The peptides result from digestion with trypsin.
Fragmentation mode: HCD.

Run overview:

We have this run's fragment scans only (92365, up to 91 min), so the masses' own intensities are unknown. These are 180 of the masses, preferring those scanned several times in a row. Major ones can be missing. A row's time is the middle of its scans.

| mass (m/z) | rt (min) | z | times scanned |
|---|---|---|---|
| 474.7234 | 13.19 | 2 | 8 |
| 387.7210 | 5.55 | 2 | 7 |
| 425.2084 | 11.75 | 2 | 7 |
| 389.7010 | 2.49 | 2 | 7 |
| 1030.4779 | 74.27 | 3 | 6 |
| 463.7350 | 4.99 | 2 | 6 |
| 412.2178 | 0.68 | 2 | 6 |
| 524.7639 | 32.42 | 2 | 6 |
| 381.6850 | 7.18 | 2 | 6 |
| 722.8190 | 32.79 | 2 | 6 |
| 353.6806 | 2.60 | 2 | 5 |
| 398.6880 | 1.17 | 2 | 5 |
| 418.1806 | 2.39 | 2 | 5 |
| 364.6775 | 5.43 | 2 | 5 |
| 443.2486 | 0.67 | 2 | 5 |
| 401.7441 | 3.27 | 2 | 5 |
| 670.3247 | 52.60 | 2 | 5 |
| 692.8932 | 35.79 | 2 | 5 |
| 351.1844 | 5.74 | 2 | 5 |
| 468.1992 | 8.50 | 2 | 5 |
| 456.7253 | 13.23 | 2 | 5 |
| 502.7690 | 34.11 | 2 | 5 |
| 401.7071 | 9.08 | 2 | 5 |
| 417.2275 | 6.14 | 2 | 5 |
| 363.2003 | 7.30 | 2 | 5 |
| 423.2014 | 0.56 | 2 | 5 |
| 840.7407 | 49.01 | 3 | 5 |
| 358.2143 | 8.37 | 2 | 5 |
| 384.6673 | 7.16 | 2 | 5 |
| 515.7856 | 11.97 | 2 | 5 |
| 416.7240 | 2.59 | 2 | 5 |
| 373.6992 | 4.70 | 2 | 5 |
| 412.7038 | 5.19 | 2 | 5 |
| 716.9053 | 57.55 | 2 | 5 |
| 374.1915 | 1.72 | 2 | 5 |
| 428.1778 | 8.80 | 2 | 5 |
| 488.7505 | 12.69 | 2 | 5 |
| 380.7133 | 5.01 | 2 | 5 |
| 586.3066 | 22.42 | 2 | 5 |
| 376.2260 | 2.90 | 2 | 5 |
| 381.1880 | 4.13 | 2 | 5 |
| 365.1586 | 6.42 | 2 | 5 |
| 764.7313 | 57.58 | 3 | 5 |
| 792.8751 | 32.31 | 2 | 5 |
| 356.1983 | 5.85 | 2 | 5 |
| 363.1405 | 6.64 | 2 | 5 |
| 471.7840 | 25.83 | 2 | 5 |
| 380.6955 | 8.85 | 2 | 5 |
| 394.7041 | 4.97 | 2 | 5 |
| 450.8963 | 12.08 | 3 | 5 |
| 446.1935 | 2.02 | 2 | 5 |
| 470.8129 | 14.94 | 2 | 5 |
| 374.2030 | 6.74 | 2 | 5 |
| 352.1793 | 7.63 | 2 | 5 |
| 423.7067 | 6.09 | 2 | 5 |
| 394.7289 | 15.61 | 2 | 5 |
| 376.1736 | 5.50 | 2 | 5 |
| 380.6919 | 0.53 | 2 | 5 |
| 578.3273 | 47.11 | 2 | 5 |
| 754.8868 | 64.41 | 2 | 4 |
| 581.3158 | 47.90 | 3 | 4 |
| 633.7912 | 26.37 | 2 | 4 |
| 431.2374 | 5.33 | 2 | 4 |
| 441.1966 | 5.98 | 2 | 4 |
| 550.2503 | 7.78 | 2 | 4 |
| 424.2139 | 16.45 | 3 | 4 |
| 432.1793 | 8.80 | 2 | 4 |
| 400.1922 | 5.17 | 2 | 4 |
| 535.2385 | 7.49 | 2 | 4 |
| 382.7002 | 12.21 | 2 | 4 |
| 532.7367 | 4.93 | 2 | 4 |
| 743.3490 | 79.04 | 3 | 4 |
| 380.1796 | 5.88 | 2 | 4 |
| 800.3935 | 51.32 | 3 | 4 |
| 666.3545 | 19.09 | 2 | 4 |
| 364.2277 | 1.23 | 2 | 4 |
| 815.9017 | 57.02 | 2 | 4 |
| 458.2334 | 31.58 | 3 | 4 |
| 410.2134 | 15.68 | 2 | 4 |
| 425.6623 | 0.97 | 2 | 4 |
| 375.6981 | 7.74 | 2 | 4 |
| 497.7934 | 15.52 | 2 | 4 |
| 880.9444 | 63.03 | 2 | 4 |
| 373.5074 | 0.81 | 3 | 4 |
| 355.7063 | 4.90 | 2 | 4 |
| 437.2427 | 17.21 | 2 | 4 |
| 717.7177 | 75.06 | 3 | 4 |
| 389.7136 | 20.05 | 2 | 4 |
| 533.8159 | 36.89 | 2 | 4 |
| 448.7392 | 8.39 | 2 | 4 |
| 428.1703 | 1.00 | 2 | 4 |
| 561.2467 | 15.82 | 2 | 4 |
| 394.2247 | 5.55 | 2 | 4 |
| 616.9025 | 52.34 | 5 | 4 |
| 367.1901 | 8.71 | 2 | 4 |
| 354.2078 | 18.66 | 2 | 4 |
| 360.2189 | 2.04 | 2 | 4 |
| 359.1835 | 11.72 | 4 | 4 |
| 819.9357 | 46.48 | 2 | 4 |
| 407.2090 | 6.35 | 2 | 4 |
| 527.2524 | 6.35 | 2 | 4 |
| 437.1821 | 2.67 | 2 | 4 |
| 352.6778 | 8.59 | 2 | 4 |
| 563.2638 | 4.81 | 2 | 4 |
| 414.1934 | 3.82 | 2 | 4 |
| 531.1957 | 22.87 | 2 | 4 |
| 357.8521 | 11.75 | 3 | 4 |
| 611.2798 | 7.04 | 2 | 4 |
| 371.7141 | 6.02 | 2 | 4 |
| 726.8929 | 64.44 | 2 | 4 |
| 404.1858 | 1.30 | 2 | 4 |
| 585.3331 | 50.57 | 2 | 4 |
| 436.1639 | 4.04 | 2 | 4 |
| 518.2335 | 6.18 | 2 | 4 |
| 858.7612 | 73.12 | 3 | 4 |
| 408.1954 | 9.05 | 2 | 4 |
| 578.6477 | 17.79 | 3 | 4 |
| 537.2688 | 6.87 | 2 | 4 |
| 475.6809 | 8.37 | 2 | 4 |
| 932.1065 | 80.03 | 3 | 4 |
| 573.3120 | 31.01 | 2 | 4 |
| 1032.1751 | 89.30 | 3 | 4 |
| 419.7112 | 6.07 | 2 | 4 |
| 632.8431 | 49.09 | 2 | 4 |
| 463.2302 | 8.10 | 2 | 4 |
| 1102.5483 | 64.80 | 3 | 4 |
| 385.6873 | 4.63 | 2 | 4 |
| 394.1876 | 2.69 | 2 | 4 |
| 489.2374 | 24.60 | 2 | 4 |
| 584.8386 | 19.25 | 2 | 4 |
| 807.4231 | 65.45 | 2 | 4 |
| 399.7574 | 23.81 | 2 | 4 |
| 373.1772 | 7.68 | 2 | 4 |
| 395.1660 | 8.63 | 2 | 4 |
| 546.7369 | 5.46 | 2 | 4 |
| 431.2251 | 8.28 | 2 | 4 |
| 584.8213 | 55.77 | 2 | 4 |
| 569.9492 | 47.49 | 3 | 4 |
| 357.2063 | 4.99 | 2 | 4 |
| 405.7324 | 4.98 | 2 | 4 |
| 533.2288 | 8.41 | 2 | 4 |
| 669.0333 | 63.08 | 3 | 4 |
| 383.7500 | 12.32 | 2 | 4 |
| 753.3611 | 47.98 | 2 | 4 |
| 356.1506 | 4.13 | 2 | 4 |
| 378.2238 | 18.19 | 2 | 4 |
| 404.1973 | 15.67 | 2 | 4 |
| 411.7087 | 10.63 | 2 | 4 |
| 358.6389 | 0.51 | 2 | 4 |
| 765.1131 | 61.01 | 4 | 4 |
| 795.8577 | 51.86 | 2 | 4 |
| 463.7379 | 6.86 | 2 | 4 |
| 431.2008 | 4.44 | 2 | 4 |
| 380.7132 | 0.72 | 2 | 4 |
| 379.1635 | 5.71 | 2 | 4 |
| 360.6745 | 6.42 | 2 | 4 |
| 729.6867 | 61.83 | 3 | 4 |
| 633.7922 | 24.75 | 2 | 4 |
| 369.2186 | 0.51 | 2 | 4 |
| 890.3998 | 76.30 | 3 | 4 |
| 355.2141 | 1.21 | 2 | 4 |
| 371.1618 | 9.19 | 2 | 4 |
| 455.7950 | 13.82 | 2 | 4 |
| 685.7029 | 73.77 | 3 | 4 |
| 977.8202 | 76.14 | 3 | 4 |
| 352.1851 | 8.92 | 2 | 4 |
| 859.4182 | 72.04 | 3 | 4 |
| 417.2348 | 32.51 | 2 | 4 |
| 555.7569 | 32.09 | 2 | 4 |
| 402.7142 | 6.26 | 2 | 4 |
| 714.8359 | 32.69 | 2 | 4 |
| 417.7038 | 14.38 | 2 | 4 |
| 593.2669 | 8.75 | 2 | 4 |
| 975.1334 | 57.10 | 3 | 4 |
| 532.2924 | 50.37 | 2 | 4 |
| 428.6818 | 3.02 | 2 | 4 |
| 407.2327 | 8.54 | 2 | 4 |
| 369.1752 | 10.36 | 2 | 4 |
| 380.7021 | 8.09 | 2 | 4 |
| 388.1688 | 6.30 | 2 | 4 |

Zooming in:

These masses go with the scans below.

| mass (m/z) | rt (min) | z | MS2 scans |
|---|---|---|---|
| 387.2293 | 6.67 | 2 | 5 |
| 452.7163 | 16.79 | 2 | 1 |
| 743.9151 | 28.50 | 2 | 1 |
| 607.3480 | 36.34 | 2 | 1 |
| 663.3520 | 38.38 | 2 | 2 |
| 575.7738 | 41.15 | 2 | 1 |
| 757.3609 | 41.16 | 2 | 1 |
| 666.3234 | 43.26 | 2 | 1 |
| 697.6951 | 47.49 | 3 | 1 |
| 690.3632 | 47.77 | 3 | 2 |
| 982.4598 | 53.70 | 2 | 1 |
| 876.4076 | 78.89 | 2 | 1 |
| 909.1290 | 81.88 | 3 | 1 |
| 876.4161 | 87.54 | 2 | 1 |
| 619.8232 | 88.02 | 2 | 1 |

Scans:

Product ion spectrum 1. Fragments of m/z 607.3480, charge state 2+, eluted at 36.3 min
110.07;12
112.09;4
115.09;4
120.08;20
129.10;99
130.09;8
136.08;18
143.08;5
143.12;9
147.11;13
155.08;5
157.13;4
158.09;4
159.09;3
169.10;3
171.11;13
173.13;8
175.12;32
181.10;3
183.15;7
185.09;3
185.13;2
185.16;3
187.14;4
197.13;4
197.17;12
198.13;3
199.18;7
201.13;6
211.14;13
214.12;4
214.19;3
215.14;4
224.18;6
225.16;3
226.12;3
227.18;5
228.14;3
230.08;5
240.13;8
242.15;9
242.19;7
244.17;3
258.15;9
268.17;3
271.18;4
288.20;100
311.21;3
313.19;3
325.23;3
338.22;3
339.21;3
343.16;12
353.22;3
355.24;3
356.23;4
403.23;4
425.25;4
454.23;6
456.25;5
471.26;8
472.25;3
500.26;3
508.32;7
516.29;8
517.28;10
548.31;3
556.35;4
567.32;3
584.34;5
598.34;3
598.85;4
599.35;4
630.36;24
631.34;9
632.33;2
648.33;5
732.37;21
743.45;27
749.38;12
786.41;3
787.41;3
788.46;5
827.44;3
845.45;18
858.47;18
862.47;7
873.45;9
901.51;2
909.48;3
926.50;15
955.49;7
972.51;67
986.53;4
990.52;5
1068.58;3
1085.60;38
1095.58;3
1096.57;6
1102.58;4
Explained peaks: 175.12 = y1+, 288.20 = y2+, 403.23 = y3+, 517.28 = y4+, 630.36 = y5+, 743.45 = y6+, 858.47 = y7+, 972.51 = y8+, 1085.60 = y9+, 242.19 = b2+, 356.23 = b3+, 471.26 = b4+, 584.34 = b5+, 926.50 = b8+, 158.09 = y1-NH3+, 271.18 = y2-NH3+, 955.49 = y8-NH3+, 1068.58 = y9-NH3+, 224.18 = b2-H2O+, 225.16 = b2-NH3+, 338.22 = b3-H2O+, 339.21 = b3-NH3+, 454.23 = b4-NH3+, 567.32 = b5-NH3+, 909.48 = b8-NH3+, 214.19 = a2+, 598.34 = parent-H2O++, 199.18 = II-CO internal, 227.18 = II internal, 228.14 = LN internal, 230.08 = ND internal, 343.16 = LND internal, 456.25 = LNDI internal, 112.09 = immonium R-NH3, 598.85 = parent-H2O++ 13C, 599.35 = parent-H2O++ 13C2
Proposed peptides:
- KLNDIINDIR - firm
Probably co-isolated: MPISADLTNPR (2+, m/z 607.81): 500.26 = b5+, 786.41 = y7+, 873.45 = y8+, 986.53 = y9+

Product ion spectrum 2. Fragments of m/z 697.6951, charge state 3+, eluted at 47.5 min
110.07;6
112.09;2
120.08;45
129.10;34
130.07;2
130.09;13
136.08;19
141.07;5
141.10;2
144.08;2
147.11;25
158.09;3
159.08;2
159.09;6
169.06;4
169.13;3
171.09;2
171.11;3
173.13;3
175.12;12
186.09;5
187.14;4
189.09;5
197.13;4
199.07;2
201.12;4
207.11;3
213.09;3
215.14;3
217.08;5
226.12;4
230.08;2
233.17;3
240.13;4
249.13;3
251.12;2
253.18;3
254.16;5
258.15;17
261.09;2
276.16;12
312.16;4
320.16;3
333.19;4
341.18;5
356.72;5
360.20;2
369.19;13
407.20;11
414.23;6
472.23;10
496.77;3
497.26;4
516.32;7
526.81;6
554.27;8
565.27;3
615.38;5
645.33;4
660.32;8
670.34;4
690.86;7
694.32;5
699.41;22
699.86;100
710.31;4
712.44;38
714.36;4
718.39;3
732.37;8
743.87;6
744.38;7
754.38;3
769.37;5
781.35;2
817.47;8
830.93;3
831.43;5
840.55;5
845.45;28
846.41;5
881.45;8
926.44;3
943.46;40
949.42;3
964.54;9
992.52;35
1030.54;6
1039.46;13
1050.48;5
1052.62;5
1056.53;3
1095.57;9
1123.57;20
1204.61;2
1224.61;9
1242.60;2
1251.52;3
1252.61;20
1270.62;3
Explained peaks: 175.12 = y1+, 516.32 = y4+, 615.38 = y5+, 712.44 = y6+, 356.72 = y6++, 1052.62 = y9+, 526.81 = y9++, 830.93 = y15++, 881.45 = y16++, 217.08 = b2+, 1039.46 = b10+, 1251.52 = b12+, 158.09 = y1-NH3+, 718.39 = y13-NH3++, 199.07 = b2-H2O+, 312.16 = b3-H2O+, 189.09 = a2+, 112.09 = immonium R-NH3, 831.43 = y15++ 13C
Proposed peptides:
- DTITGETLADPDKPVVLER with a sodium ion in place of a proton (+21.982 Da); the site is not settled - tentative

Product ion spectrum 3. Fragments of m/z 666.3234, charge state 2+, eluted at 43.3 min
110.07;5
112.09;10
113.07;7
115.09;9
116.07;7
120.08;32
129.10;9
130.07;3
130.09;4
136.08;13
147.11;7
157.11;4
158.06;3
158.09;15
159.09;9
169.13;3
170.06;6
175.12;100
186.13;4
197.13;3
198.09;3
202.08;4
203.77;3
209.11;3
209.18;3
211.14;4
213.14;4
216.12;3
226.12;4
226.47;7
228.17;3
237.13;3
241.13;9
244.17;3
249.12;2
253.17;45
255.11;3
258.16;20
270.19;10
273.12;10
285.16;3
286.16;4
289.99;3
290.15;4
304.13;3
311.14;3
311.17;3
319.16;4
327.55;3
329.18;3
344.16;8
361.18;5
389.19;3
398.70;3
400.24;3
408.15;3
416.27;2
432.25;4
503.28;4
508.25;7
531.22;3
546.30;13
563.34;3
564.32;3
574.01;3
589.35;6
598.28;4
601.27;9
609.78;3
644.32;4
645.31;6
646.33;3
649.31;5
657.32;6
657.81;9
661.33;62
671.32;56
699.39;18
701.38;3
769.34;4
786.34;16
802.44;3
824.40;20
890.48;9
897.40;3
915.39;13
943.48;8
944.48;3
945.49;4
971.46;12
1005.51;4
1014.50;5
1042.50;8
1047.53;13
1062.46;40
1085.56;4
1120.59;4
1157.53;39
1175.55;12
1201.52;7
Explained peaks: 175.12 = y1+, 290.15 = y2+, 361.18 = y3+, 508.25 = y4+, 671.32 = y5+, 786.34 = y6+, 915.39 = y7+, 1062.46 = y8+, 609.78 = y9++, 270.19 = b2+, 546.30 = b4+, 661.33 = b5+, 824.40 = b6+, 971.46 = b7+, 1042.50 = b8+, 1157.53 = b9+, 157.11 = y1-H2O+, 158.09 = y1-NH3+, 273.12 = y2-NH3+, 344.16 = y3-NH3+, 1201.52 = y9-NH3+, 601.27 = y9-NH3++, 253.17 = b2-NH3+, 400.24 = b3-NH3+, 657.32 = parent-H2O++, 657.81 = parent-NH3++, 112.09 = immonium R-NH3, 120.08 = immonium F, 136.08 = immonium Y
Proposed peptides:
- LRFEDYFADR - firm

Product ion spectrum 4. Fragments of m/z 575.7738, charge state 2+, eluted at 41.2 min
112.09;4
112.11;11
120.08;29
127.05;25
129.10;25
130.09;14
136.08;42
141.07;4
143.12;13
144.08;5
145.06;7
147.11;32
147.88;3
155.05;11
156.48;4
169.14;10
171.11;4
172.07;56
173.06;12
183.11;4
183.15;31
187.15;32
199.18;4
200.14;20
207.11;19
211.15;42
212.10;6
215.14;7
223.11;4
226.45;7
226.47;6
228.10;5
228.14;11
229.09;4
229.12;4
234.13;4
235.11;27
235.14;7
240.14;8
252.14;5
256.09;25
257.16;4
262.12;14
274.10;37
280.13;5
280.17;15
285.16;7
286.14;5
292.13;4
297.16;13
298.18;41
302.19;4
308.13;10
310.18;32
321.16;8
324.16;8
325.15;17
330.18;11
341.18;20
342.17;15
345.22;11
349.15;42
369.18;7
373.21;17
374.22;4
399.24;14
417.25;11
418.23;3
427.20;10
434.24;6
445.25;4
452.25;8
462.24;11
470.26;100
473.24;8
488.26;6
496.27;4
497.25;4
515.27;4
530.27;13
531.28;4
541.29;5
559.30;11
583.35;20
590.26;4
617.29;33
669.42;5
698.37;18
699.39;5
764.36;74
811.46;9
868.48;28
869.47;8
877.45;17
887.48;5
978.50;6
Explained peaks: 147.11 = y1+, 310.18 = y2+, 473.24 = y3+, 530.27 = y4+, 617.29 = y5+, 764.36 = y6+, 877.45 = y7+, 978.50 = y8+, 173.06 = b2+, 274.10 = b3+, 129.10 = y1-H2O+, 130.09 = y1-NH3+, 155.05 = b2-H2O+, 256.09 = b3-H2O+, 369.18 = b4-H2O+, 145.06 = a2+, 292.13 = FSG internal, 308.13 = SGY internal, 120.08 = immonium F, 136.08 = immonium Y
Proposed peptides:
- GDTLFSGYYK - firm

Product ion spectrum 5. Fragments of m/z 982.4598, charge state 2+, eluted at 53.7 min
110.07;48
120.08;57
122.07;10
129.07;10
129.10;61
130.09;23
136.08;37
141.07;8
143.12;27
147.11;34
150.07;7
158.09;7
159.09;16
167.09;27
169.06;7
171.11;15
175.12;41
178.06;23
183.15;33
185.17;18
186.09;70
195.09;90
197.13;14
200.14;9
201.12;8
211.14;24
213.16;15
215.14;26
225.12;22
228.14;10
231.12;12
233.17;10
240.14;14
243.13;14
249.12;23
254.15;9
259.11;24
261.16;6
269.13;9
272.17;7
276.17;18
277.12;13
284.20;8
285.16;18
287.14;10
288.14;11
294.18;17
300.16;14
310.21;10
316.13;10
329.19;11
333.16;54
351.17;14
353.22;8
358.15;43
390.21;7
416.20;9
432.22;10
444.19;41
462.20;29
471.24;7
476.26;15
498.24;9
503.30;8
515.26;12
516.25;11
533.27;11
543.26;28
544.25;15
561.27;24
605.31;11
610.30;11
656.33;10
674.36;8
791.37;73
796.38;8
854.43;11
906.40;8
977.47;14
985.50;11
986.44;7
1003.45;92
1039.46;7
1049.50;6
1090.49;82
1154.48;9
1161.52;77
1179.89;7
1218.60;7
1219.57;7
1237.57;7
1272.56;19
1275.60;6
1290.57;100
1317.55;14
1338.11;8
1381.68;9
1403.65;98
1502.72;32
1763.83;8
Explained peaks: 175.12 = y1+, 272.17 = y2+, 329.19 = y3+, 476.26 = y4+, 605.31 = y5+, 791.37 = y7+, 906.40 = y8+, 1003.45 = y9+, 1090.49 = y10+, 1161.52 = y11+, 1290.57 = y12+, 1403.65 = y13+, 1502.72 = y14+, 277.12 = b2+, 462.20 = b4+, 561.27 = b5+, 674.36 = b6+, 158.09 = y1-NH3+, 1272.56 = y12-H2O+, 259.11 = b2-H2O+, 316.13 = b3-H2O+, 444.19 = b4-H2O+, 543.26 = b5-H2O+, 249.12 = a2+, 533.27 = a5+, 185.17 = VI-CO internal, 186.09 = GQ internal, 200.14 = QV-CO internal, 213.16 = VI internal, 215.14 = IE-CO internal, 225.12 = IE-H2O internal, 228.14 = QV internal, 243.13 = IE internal, 285.16 = GQV internal, 333.16 = FGQ internal, 432.22 = FGQV internal, 120.08 = immonium F
Proposed peptides:
- EFGQVIEASPDGEEFGPR - firm

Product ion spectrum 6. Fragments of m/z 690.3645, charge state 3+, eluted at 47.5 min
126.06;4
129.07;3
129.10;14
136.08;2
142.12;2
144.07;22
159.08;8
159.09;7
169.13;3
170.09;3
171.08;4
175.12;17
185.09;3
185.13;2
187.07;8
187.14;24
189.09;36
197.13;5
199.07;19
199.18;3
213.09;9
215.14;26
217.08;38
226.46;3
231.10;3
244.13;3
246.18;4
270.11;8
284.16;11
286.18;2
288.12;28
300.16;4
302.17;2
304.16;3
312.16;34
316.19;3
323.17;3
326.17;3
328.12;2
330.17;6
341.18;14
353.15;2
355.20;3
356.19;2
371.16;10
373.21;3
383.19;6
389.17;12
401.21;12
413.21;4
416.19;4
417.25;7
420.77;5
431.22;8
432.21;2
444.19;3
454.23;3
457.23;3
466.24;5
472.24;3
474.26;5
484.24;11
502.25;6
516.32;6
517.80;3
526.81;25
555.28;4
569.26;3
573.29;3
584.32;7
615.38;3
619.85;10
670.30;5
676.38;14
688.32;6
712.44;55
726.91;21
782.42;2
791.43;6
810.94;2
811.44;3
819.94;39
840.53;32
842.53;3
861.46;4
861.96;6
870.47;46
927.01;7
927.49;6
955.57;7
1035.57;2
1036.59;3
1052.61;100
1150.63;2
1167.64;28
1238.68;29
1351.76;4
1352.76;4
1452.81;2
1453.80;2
Explained peaks: 175.12 = y1+, 304.16 = y2+, 417.25 = y3+, 516.32 = y4+, 615.38 = y5+, 712.44 = y6+, 840.53 = y7+, 420.77 = y7++, 955.57 = y8+, 1052.61 = y9+, 526.81 = y9++, 1167.64 = y10+, 584.32 = y10++, 1238.68 = y11+, 619.85 = y11++, 1351.76 = y12+, 676.38 = y12++, 1452.81 = y13+, 726.91 = y13++, 791.43 = y14++, 819.94 = y15++, 870.47 = y16++, 927.01 = y17++, 217.08 = b2+, 330.17 = b3+, 431.22 = b4+, 517.80 = y9-H2O++, 782.42 = y14-H2O++, 810.94 = y15-H2O++, 861.46 = y16-H2O++, 861.96 = y16-NH3++, 199.07 = b2-H2O+, 312.16 = b3-H2O+, 413.21 = b4-H2O+, 189.09 = a2+, 302.17 = a3+, 159.08 = TG internal, 169.13 = PV-CO internal, 185.09 = DP-CO internal, 185.13 = LA internal, 187.07 = GE internal, 187.14 = TI-CO internal, 197.13 = PV internal, 213.09 = DP internal, 215.14 = TI internal, 231.10 = ET internal, 244.13 = DK internal, 270.11 = TGE-H2O internal, 286.18 = TLA internal, 288.12 = TGE internal, 300.16 = LAD internal, 316.19 = TIT internal, 328.12 = DPD internal, 341.18 = PDK internal, 373.21 = TITG internal, 389.17 = TGET internal, 401.21 = ITGE internal, 811.44 = y15-H2O++ 13C, 1352.76 = y12+ 13C, 1453.80 = y13+ 13C
Proposed peptides:
- DTITGETLADPDKPVVLER - firm

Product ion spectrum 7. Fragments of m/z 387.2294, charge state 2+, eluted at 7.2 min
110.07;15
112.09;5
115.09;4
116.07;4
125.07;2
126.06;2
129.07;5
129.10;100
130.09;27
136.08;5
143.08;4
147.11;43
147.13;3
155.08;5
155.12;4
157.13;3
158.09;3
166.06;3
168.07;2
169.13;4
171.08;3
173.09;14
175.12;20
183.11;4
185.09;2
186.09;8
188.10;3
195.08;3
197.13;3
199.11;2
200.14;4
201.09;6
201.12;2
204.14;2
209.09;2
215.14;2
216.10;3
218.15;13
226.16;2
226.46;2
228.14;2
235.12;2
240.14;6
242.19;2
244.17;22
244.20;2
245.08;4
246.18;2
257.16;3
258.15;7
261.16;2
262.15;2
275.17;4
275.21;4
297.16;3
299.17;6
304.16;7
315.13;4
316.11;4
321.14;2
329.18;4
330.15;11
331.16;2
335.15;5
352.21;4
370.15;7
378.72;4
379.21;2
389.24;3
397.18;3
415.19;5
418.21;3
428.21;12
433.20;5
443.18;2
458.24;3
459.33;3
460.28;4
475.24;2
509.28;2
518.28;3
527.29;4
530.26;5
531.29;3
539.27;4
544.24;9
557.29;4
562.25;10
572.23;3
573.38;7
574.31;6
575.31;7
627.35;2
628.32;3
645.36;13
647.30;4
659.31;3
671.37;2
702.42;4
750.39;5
Explained peaks: 147.11 = y1+, 218.15 = y2+, 460.28 = y4+, 574.31 = y5+, 645.36 = y6+, 200.14 = b2+, 627.35 = b6+, 129.10 = y1-H2O+, 130.09 = y1-NH3+, 201.12 = y2-NH3+, 329.18 = y3-H2O+, 557.29 = y5-NH3+, 628.32 = y6-NH3+, 183.11 = b2-NH3+, 297.16 = b3-NH3+, 539.27 = b5-NH3+, 378.72 = parent-NH3++, 299.17 = ANL internal, 428.21 = ANLE internal
Proposed peptides:
- KANLEAK - fair

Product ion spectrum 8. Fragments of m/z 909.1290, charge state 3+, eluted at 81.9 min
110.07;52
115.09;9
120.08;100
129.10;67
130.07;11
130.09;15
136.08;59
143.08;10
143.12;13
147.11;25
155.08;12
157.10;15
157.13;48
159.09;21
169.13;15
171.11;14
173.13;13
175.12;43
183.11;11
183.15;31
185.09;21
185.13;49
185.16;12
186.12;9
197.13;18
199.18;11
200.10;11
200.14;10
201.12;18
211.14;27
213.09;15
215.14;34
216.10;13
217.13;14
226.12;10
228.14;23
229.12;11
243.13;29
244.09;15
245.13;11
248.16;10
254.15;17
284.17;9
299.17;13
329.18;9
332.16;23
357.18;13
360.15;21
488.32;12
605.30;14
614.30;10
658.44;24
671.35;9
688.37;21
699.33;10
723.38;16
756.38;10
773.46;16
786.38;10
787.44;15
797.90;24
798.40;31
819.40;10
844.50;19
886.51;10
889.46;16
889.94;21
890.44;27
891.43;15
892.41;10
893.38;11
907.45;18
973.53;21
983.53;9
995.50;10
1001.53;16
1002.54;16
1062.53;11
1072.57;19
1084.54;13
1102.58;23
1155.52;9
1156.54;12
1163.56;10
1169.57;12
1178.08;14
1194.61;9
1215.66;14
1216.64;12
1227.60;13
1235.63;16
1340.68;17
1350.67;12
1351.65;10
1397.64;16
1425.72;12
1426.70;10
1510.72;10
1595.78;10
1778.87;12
Explained peaks: 175.12 = y1+, 488.32 = y4+, 658.44 = y6+, 773.46 = y7+, 844.50 = y8+, 973.53 = y9+, 1102.58 = y10+, 1215.66 = y11+, 243.13 = b2+, 357.18 = b3+, 1397.64 = b12+, 699.33 = b12++, 1510.72 = b13+, 245.13 = y2-NH3+, 1084.54 = y10-H2O+, 1062.53 = y19-NH3++, 215.14 = a2+, 329.18 = a3+, 244.09 = ADG internal, 110.07 = immonium H, 120.08 = immonium F
Proposed peptides:
- IENVEGLNHFDEILEEADGIILSR - good

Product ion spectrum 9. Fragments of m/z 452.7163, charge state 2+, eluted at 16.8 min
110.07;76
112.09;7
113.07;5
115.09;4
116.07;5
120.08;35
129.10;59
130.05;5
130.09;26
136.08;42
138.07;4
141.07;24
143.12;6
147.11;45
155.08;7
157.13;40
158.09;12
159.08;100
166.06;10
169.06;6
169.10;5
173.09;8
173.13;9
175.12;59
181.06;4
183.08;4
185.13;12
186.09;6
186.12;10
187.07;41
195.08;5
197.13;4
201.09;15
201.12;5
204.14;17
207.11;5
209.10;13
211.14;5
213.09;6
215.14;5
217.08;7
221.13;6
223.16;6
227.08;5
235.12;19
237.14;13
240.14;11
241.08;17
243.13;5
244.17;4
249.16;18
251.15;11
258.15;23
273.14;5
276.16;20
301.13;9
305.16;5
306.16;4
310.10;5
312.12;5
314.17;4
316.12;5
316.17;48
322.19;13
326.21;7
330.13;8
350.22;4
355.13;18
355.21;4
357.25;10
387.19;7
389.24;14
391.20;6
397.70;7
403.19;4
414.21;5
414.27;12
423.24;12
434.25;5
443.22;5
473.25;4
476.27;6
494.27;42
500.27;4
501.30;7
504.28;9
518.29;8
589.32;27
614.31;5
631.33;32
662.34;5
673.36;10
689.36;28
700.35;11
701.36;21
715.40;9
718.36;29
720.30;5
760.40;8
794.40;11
Explained peaks: 147.11 = y1+, 276.16 = y2+, 389.24 = y3+, 518.29 = y4+, 589.32 = y5+, 718.36 = y6+, 187.07 = b2+, 316.12 = b3+, 129.10 = y1-H2O+, 130.09 = y1-NH3+, 258.15 = y2-H2O+, 500.27 = y4-H2O+, 700.35 = y6-H2O+, 169.06 = b2-H2O+, 159.08 = a2+, 312.12 = EAE-H2O internal, 314.17 = AEL internal, 330.13 = EAE internal, 443.22 = EAEL internal
Proposed peptides:
- DAEAELEK - firm

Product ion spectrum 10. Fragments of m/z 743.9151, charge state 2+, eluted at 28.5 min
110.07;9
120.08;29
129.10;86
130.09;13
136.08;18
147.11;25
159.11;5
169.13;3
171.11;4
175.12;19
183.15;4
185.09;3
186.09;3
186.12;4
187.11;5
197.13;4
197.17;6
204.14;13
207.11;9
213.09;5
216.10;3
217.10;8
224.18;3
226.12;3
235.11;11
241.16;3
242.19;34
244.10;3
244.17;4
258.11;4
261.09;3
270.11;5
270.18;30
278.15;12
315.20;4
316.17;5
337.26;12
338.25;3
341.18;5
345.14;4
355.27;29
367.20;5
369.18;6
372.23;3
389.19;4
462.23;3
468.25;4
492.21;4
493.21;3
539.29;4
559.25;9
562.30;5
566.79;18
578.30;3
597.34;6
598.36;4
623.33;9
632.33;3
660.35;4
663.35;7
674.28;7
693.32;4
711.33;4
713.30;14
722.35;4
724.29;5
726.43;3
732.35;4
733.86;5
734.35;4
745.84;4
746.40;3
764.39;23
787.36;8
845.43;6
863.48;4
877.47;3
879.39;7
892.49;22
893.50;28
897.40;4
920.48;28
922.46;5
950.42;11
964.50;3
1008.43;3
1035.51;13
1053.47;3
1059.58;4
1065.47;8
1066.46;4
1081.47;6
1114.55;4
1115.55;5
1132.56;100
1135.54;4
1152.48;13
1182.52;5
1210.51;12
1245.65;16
Explained peaks: 175.12 = y1+, 562.30 = y5+, 663.35 = y6+, 764.39 = y7+, 920.48 = y9+, 1035.51 = y10+, 1132.56 = y11+, 566.79 = y11++, 1245.65 = y12+, 623.33 = y12++, 242.19 = b2+, 355.27 = b3+, 1114.55 = y11-H2O+, 224.18 = b2-H2O+, 337.26 = b3-H2O+, 270.11 = PN(+0.98)G internal, 369.18 = PN(+0.98)GV internal, 1115.55 = y11-H2O+ 13C
Proposed peptides:
- LKLPN(+0.98)GVTTSAQTR - firm

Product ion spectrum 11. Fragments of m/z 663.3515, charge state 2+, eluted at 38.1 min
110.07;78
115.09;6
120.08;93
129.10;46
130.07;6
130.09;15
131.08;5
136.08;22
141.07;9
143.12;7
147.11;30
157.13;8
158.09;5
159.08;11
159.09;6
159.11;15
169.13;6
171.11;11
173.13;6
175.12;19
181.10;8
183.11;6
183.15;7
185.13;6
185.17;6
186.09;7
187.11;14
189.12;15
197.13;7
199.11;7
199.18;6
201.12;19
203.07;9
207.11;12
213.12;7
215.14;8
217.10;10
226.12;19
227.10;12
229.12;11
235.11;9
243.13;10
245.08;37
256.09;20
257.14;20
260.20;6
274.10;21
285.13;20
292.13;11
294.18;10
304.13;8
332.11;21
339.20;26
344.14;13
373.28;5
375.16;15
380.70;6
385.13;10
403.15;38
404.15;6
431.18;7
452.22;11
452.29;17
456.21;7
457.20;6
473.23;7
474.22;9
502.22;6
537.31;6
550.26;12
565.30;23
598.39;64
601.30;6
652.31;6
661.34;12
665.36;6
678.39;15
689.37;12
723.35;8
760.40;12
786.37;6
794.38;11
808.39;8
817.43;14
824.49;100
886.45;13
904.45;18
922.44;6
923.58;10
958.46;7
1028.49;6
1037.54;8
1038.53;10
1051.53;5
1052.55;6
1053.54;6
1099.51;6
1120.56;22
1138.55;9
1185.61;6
Explained peaks: 147.11 = y1+, 260.20 = y2+, 373.28 = y3+, 598.39 = y5+, 824.49 = y7+, 923.58 = y8+, 159.08 = b2+, 274.10 = b3+, 403.15 = b4+, 502.22 = b5+, 129.10 = y1-H2O+, 130.09 = y1-NH3+, 141.07 = b2-H2O+, 256.09 = b3-H2O+, 385.13 = b4-H2O+, 131.08 = a2+, 375.16 = a4+, 474.22 = a5+, 332.11 = SDE internal, 339.20 = PQL internal, 344.14 = DEV internal, 431.18 = SDEV internal, 452.22 = PEPQ internal, 452.29 = PQLI internal, 565.30 = PEPQL internal
Proposed peptides:
- ASDEVPEPQLIK - firm
Probably co-isolated: KFVENAAGSFSVA (2+, m/z 663.84): 189.12 = y2+, 689.37 = b6+, 760.40 = b7+, 817.43 = b8+, 904.45 = b9+, 1051.53 = b10+, 1138.55 = b11+

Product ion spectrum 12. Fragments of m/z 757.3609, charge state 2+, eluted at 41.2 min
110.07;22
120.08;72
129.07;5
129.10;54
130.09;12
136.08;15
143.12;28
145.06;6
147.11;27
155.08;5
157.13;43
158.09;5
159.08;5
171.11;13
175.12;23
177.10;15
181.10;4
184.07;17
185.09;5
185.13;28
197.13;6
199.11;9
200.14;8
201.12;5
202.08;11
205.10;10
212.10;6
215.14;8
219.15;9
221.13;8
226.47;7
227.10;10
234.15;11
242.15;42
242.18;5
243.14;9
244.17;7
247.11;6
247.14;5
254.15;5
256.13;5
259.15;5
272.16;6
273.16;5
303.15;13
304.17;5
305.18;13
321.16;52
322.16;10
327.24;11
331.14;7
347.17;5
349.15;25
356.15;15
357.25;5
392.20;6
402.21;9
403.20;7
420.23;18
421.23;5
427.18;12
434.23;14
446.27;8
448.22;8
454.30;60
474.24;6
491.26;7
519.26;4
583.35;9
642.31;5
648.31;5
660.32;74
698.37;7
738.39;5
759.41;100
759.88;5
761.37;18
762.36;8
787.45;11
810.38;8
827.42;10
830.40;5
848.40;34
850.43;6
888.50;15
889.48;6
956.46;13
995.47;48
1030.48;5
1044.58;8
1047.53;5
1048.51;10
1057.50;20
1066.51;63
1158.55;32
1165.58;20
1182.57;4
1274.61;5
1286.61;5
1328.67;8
Explained peaks: 147.11 = y1+, 234.15 = y2+, 305.18 = y3+, 434.23 = y4+, 660.32 = y6+, 761.37 = y7+, 848.40 = y8+, 995.47 = y9+, 1066.51 = y10+, 1165.58 = y11+, 145.06 = b2+, 202.08 = b3+, 349.15 = b4+, 448.22 = b5+, 519.26 = b6+, 129.10 = y1-H2O+, 130.09 = y1-NH3+, 642.31 = y6-H2O+, 830.40 = y8-H2O+, 184.07 = b3-H2O+, 331.14 = b4-H2O+, 648.31 = b7-H2O+, 321.16 = a4+, 491.26 = a6+, 304.17 = GFV internal, 356.15 = PEE internal, 427.18 = PEEA internal, 120.08 = immonium F
Proposed peptides:
- GSGFVAFSTPEEASK - firm

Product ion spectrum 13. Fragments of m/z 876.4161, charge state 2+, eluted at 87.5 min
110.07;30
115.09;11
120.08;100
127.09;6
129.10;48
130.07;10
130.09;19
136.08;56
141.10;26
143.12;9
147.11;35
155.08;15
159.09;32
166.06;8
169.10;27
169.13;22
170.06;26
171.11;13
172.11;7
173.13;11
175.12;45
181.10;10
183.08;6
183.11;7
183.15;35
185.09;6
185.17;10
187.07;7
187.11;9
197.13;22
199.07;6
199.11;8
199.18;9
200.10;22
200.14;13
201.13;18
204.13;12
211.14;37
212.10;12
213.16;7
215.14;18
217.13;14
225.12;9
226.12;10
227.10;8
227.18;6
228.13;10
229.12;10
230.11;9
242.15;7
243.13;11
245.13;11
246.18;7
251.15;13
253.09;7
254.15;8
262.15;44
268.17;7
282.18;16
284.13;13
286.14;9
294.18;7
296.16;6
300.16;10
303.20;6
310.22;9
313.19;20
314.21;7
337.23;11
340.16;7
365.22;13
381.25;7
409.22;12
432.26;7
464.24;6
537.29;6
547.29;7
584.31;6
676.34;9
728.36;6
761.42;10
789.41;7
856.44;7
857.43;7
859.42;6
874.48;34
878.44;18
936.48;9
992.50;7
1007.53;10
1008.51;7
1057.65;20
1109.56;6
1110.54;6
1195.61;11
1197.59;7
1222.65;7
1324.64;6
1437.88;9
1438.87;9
Explained peaks: 147.11 = y1+, 246.18 = y2+, 432.26 = y3+, 547.29 = y4+, 676.34 = y5+, 789.41 = y6+, 936.48 = y7+, 1007.53 = y8+, 1195.61 = y10+, 1324.64 = y11+, 169.10 = b2+, 284.13 = b3+, 129.10 = y1-H2O+, 130.09 = y1-NH3+, 141.10 = a2+, 120.08 = immonium F, 159.09 = immonium W
Proposed peptides:
- PADGSESTAFIEDWVK - good

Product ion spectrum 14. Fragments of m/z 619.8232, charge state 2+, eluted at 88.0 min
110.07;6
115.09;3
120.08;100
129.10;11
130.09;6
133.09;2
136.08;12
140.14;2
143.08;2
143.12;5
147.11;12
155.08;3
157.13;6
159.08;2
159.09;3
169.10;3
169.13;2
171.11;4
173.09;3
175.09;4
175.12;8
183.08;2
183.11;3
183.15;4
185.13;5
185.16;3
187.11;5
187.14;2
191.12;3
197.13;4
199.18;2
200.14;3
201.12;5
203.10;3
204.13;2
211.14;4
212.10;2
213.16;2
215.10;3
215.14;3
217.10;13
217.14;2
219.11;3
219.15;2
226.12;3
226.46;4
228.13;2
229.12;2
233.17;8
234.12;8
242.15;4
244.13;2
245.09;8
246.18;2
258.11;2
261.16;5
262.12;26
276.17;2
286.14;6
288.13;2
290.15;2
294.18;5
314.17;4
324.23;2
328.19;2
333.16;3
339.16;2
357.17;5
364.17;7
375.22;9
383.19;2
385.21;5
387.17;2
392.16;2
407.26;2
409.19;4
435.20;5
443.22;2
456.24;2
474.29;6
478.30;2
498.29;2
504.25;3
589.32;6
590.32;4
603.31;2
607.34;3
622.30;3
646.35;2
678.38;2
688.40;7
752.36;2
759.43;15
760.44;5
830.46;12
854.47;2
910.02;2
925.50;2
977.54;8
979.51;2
Explained peaks: 147.11 = y1+, 375.22 = y3+, 474.29 = y4+, 589.32 = y5+, 688.40 = y6+, 759.43 = y7+, 830.46 = y8+, 977.54 = y9+, 262.12 = b2+, 409.19 = b3+, 129.10 = y1-H2O+, 130.09 = y1-NH3+, 244.13 = y2-H2O+, 245.09 = b2-NH3+, 392.16 = b3-NH3+, 234.12 = a2+, 115.09 = AA-CO internal, 143.08 = AA internal, 143.12 = AV-CO internal, 171.11 = AV internal, 185.16 = VL-CO internal, 187.11 = VD-CO internal, 191.12 = FA-CO internal, 201.12 = LD-CO internal, 213.16 = VL internal, 215.10 = VD internal, 219.11 = FA internal, 229.12 = LD internal, 242.15 = AAV internal, 286.14 = AVD internal, 290.15 = FAA internal, 314.17 = VDV internal, 328.19 = DVL internal, 333.16 = NFA internal, 385.21 = AVDV internal, 443.22 = DVLD internal, 120.08 = immonium F
Proposed peptides:
- FNFAAVDVLDK - firm

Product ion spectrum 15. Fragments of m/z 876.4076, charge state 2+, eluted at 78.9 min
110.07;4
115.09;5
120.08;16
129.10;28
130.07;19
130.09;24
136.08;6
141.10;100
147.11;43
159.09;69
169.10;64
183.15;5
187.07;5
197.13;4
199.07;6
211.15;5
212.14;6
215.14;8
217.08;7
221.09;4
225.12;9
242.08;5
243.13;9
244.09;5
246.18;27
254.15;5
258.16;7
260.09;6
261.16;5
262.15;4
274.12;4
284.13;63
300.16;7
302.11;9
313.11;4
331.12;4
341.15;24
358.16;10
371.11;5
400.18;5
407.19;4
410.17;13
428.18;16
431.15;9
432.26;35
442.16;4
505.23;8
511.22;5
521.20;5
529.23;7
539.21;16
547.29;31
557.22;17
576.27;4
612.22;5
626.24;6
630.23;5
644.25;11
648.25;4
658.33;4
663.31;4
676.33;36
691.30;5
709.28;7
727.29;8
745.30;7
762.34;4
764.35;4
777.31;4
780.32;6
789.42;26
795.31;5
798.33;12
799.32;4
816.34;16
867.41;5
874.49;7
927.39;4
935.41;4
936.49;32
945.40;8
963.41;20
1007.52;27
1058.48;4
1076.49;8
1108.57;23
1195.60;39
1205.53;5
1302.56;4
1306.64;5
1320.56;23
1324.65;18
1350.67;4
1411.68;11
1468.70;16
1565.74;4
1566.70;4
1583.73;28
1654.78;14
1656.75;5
The same precursor as scan 13, but 9 min earlier. Shared peaks include that scan's y3+, y4+, y5+, y6+, y7+, y8+, y10+ and y11+.
Explained peaks: 147.11 = y1+, 246.18 = y2+, 432.26 = y3+, 547.29 = y4+, 676.33 = y5+, 789.42 = y6+, 936.49 = y7+, 1007.52 = y8+, 1108.57 = y9+, 1195.60 = y10+, 1324.65 = y11+, 1411.68 = y12+, 1468.70 = y13+, 1583.73 = y14+, 1654.78 = y15+, 169.10 = b2+, 284.13 = b3+, 341.15 = b4+, 428.18 = b5+, 557.22 = b6+, 644.25 = b7+, 745.30 = b8+, 816.34 = b9+, 963.41 = b10+, 1076.49 = b11+, 1205.53 = b12+, 1320.56 = b13+, 129.10 = y1-H2O+, 130.09 = y1-NH3+, 1306.64 = y11-H2O+, 1566.70 = y14-NH3+, 410.17 = b5-H2O+, 539.21 = b6-H2O+, 626.24 = b7-H2O+, 727.29 = b8-H2O+, 798.33 = b9-H2O+, 945.40 = b10-H2O+, 1058.48 = b11-H2O+, 1302.56 = b13-H2O+, 141.10 = a2+, 400.18 = a5+, 529.23 = a6+, 935.41 = a10+, 867.41 = parent-H2O++, 187.07 = AD internal, 199.07 = SE-H2O internal, 215.14 = IE-CO internal, 217.08 = SE internal, 225.12 = IE-H2O internal, 242.08 = DGS-H2O internal, 243.13 = IE internal, 244.09 = ADG internal, 260.09 = DGS internal, 261.16 = FI internal, 274.12 = DW-CO internal, 302.11 = DW internal, 331.12 = ADGS internal, 358.16 = IED internal, 407.19 = STAF internal, 431.15 = EDW internal, 505.23 = FIED internal, 120.08 = immonium F, 159.09 = immonium W
Proposed peptides:
- PADGSESTAFIEDWVK - firm

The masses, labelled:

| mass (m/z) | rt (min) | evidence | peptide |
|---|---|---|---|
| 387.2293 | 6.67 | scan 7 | KANLEAK (uncertain) |
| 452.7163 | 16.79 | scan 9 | DAEAELEK |
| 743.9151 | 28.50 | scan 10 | LKLPN(+0.98)GVTTSAQTR |
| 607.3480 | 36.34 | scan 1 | KLNDIINDIR |
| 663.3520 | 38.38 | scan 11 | ASDEVPEPQLIK |
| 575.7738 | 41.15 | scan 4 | GDTLFSGYYK |
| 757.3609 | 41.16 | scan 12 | GSGFVAFSTPEEASK |
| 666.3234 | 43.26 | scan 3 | LRFEDYFADR |
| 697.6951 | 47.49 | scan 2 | DTITGETLADPDKPVVLER + a sodium ion in place of a proton (+21.982 Da) (site open) (only a guess) |
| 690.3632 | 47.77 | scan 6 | DTITGETLADPDKPVVLER |
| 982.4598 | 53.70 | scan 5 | EFGQVIEASPDGEEFGPR |
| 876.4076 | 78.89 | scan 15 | PADGSESTAFIEDWVK |
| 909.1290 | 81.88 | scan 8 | IENVEGLNHFDEILEEADGIILSR |
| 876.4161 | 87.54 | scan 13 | PADGSESTAFIEDWVK |
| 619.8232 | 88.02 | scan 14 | FNFAAVDVLDK |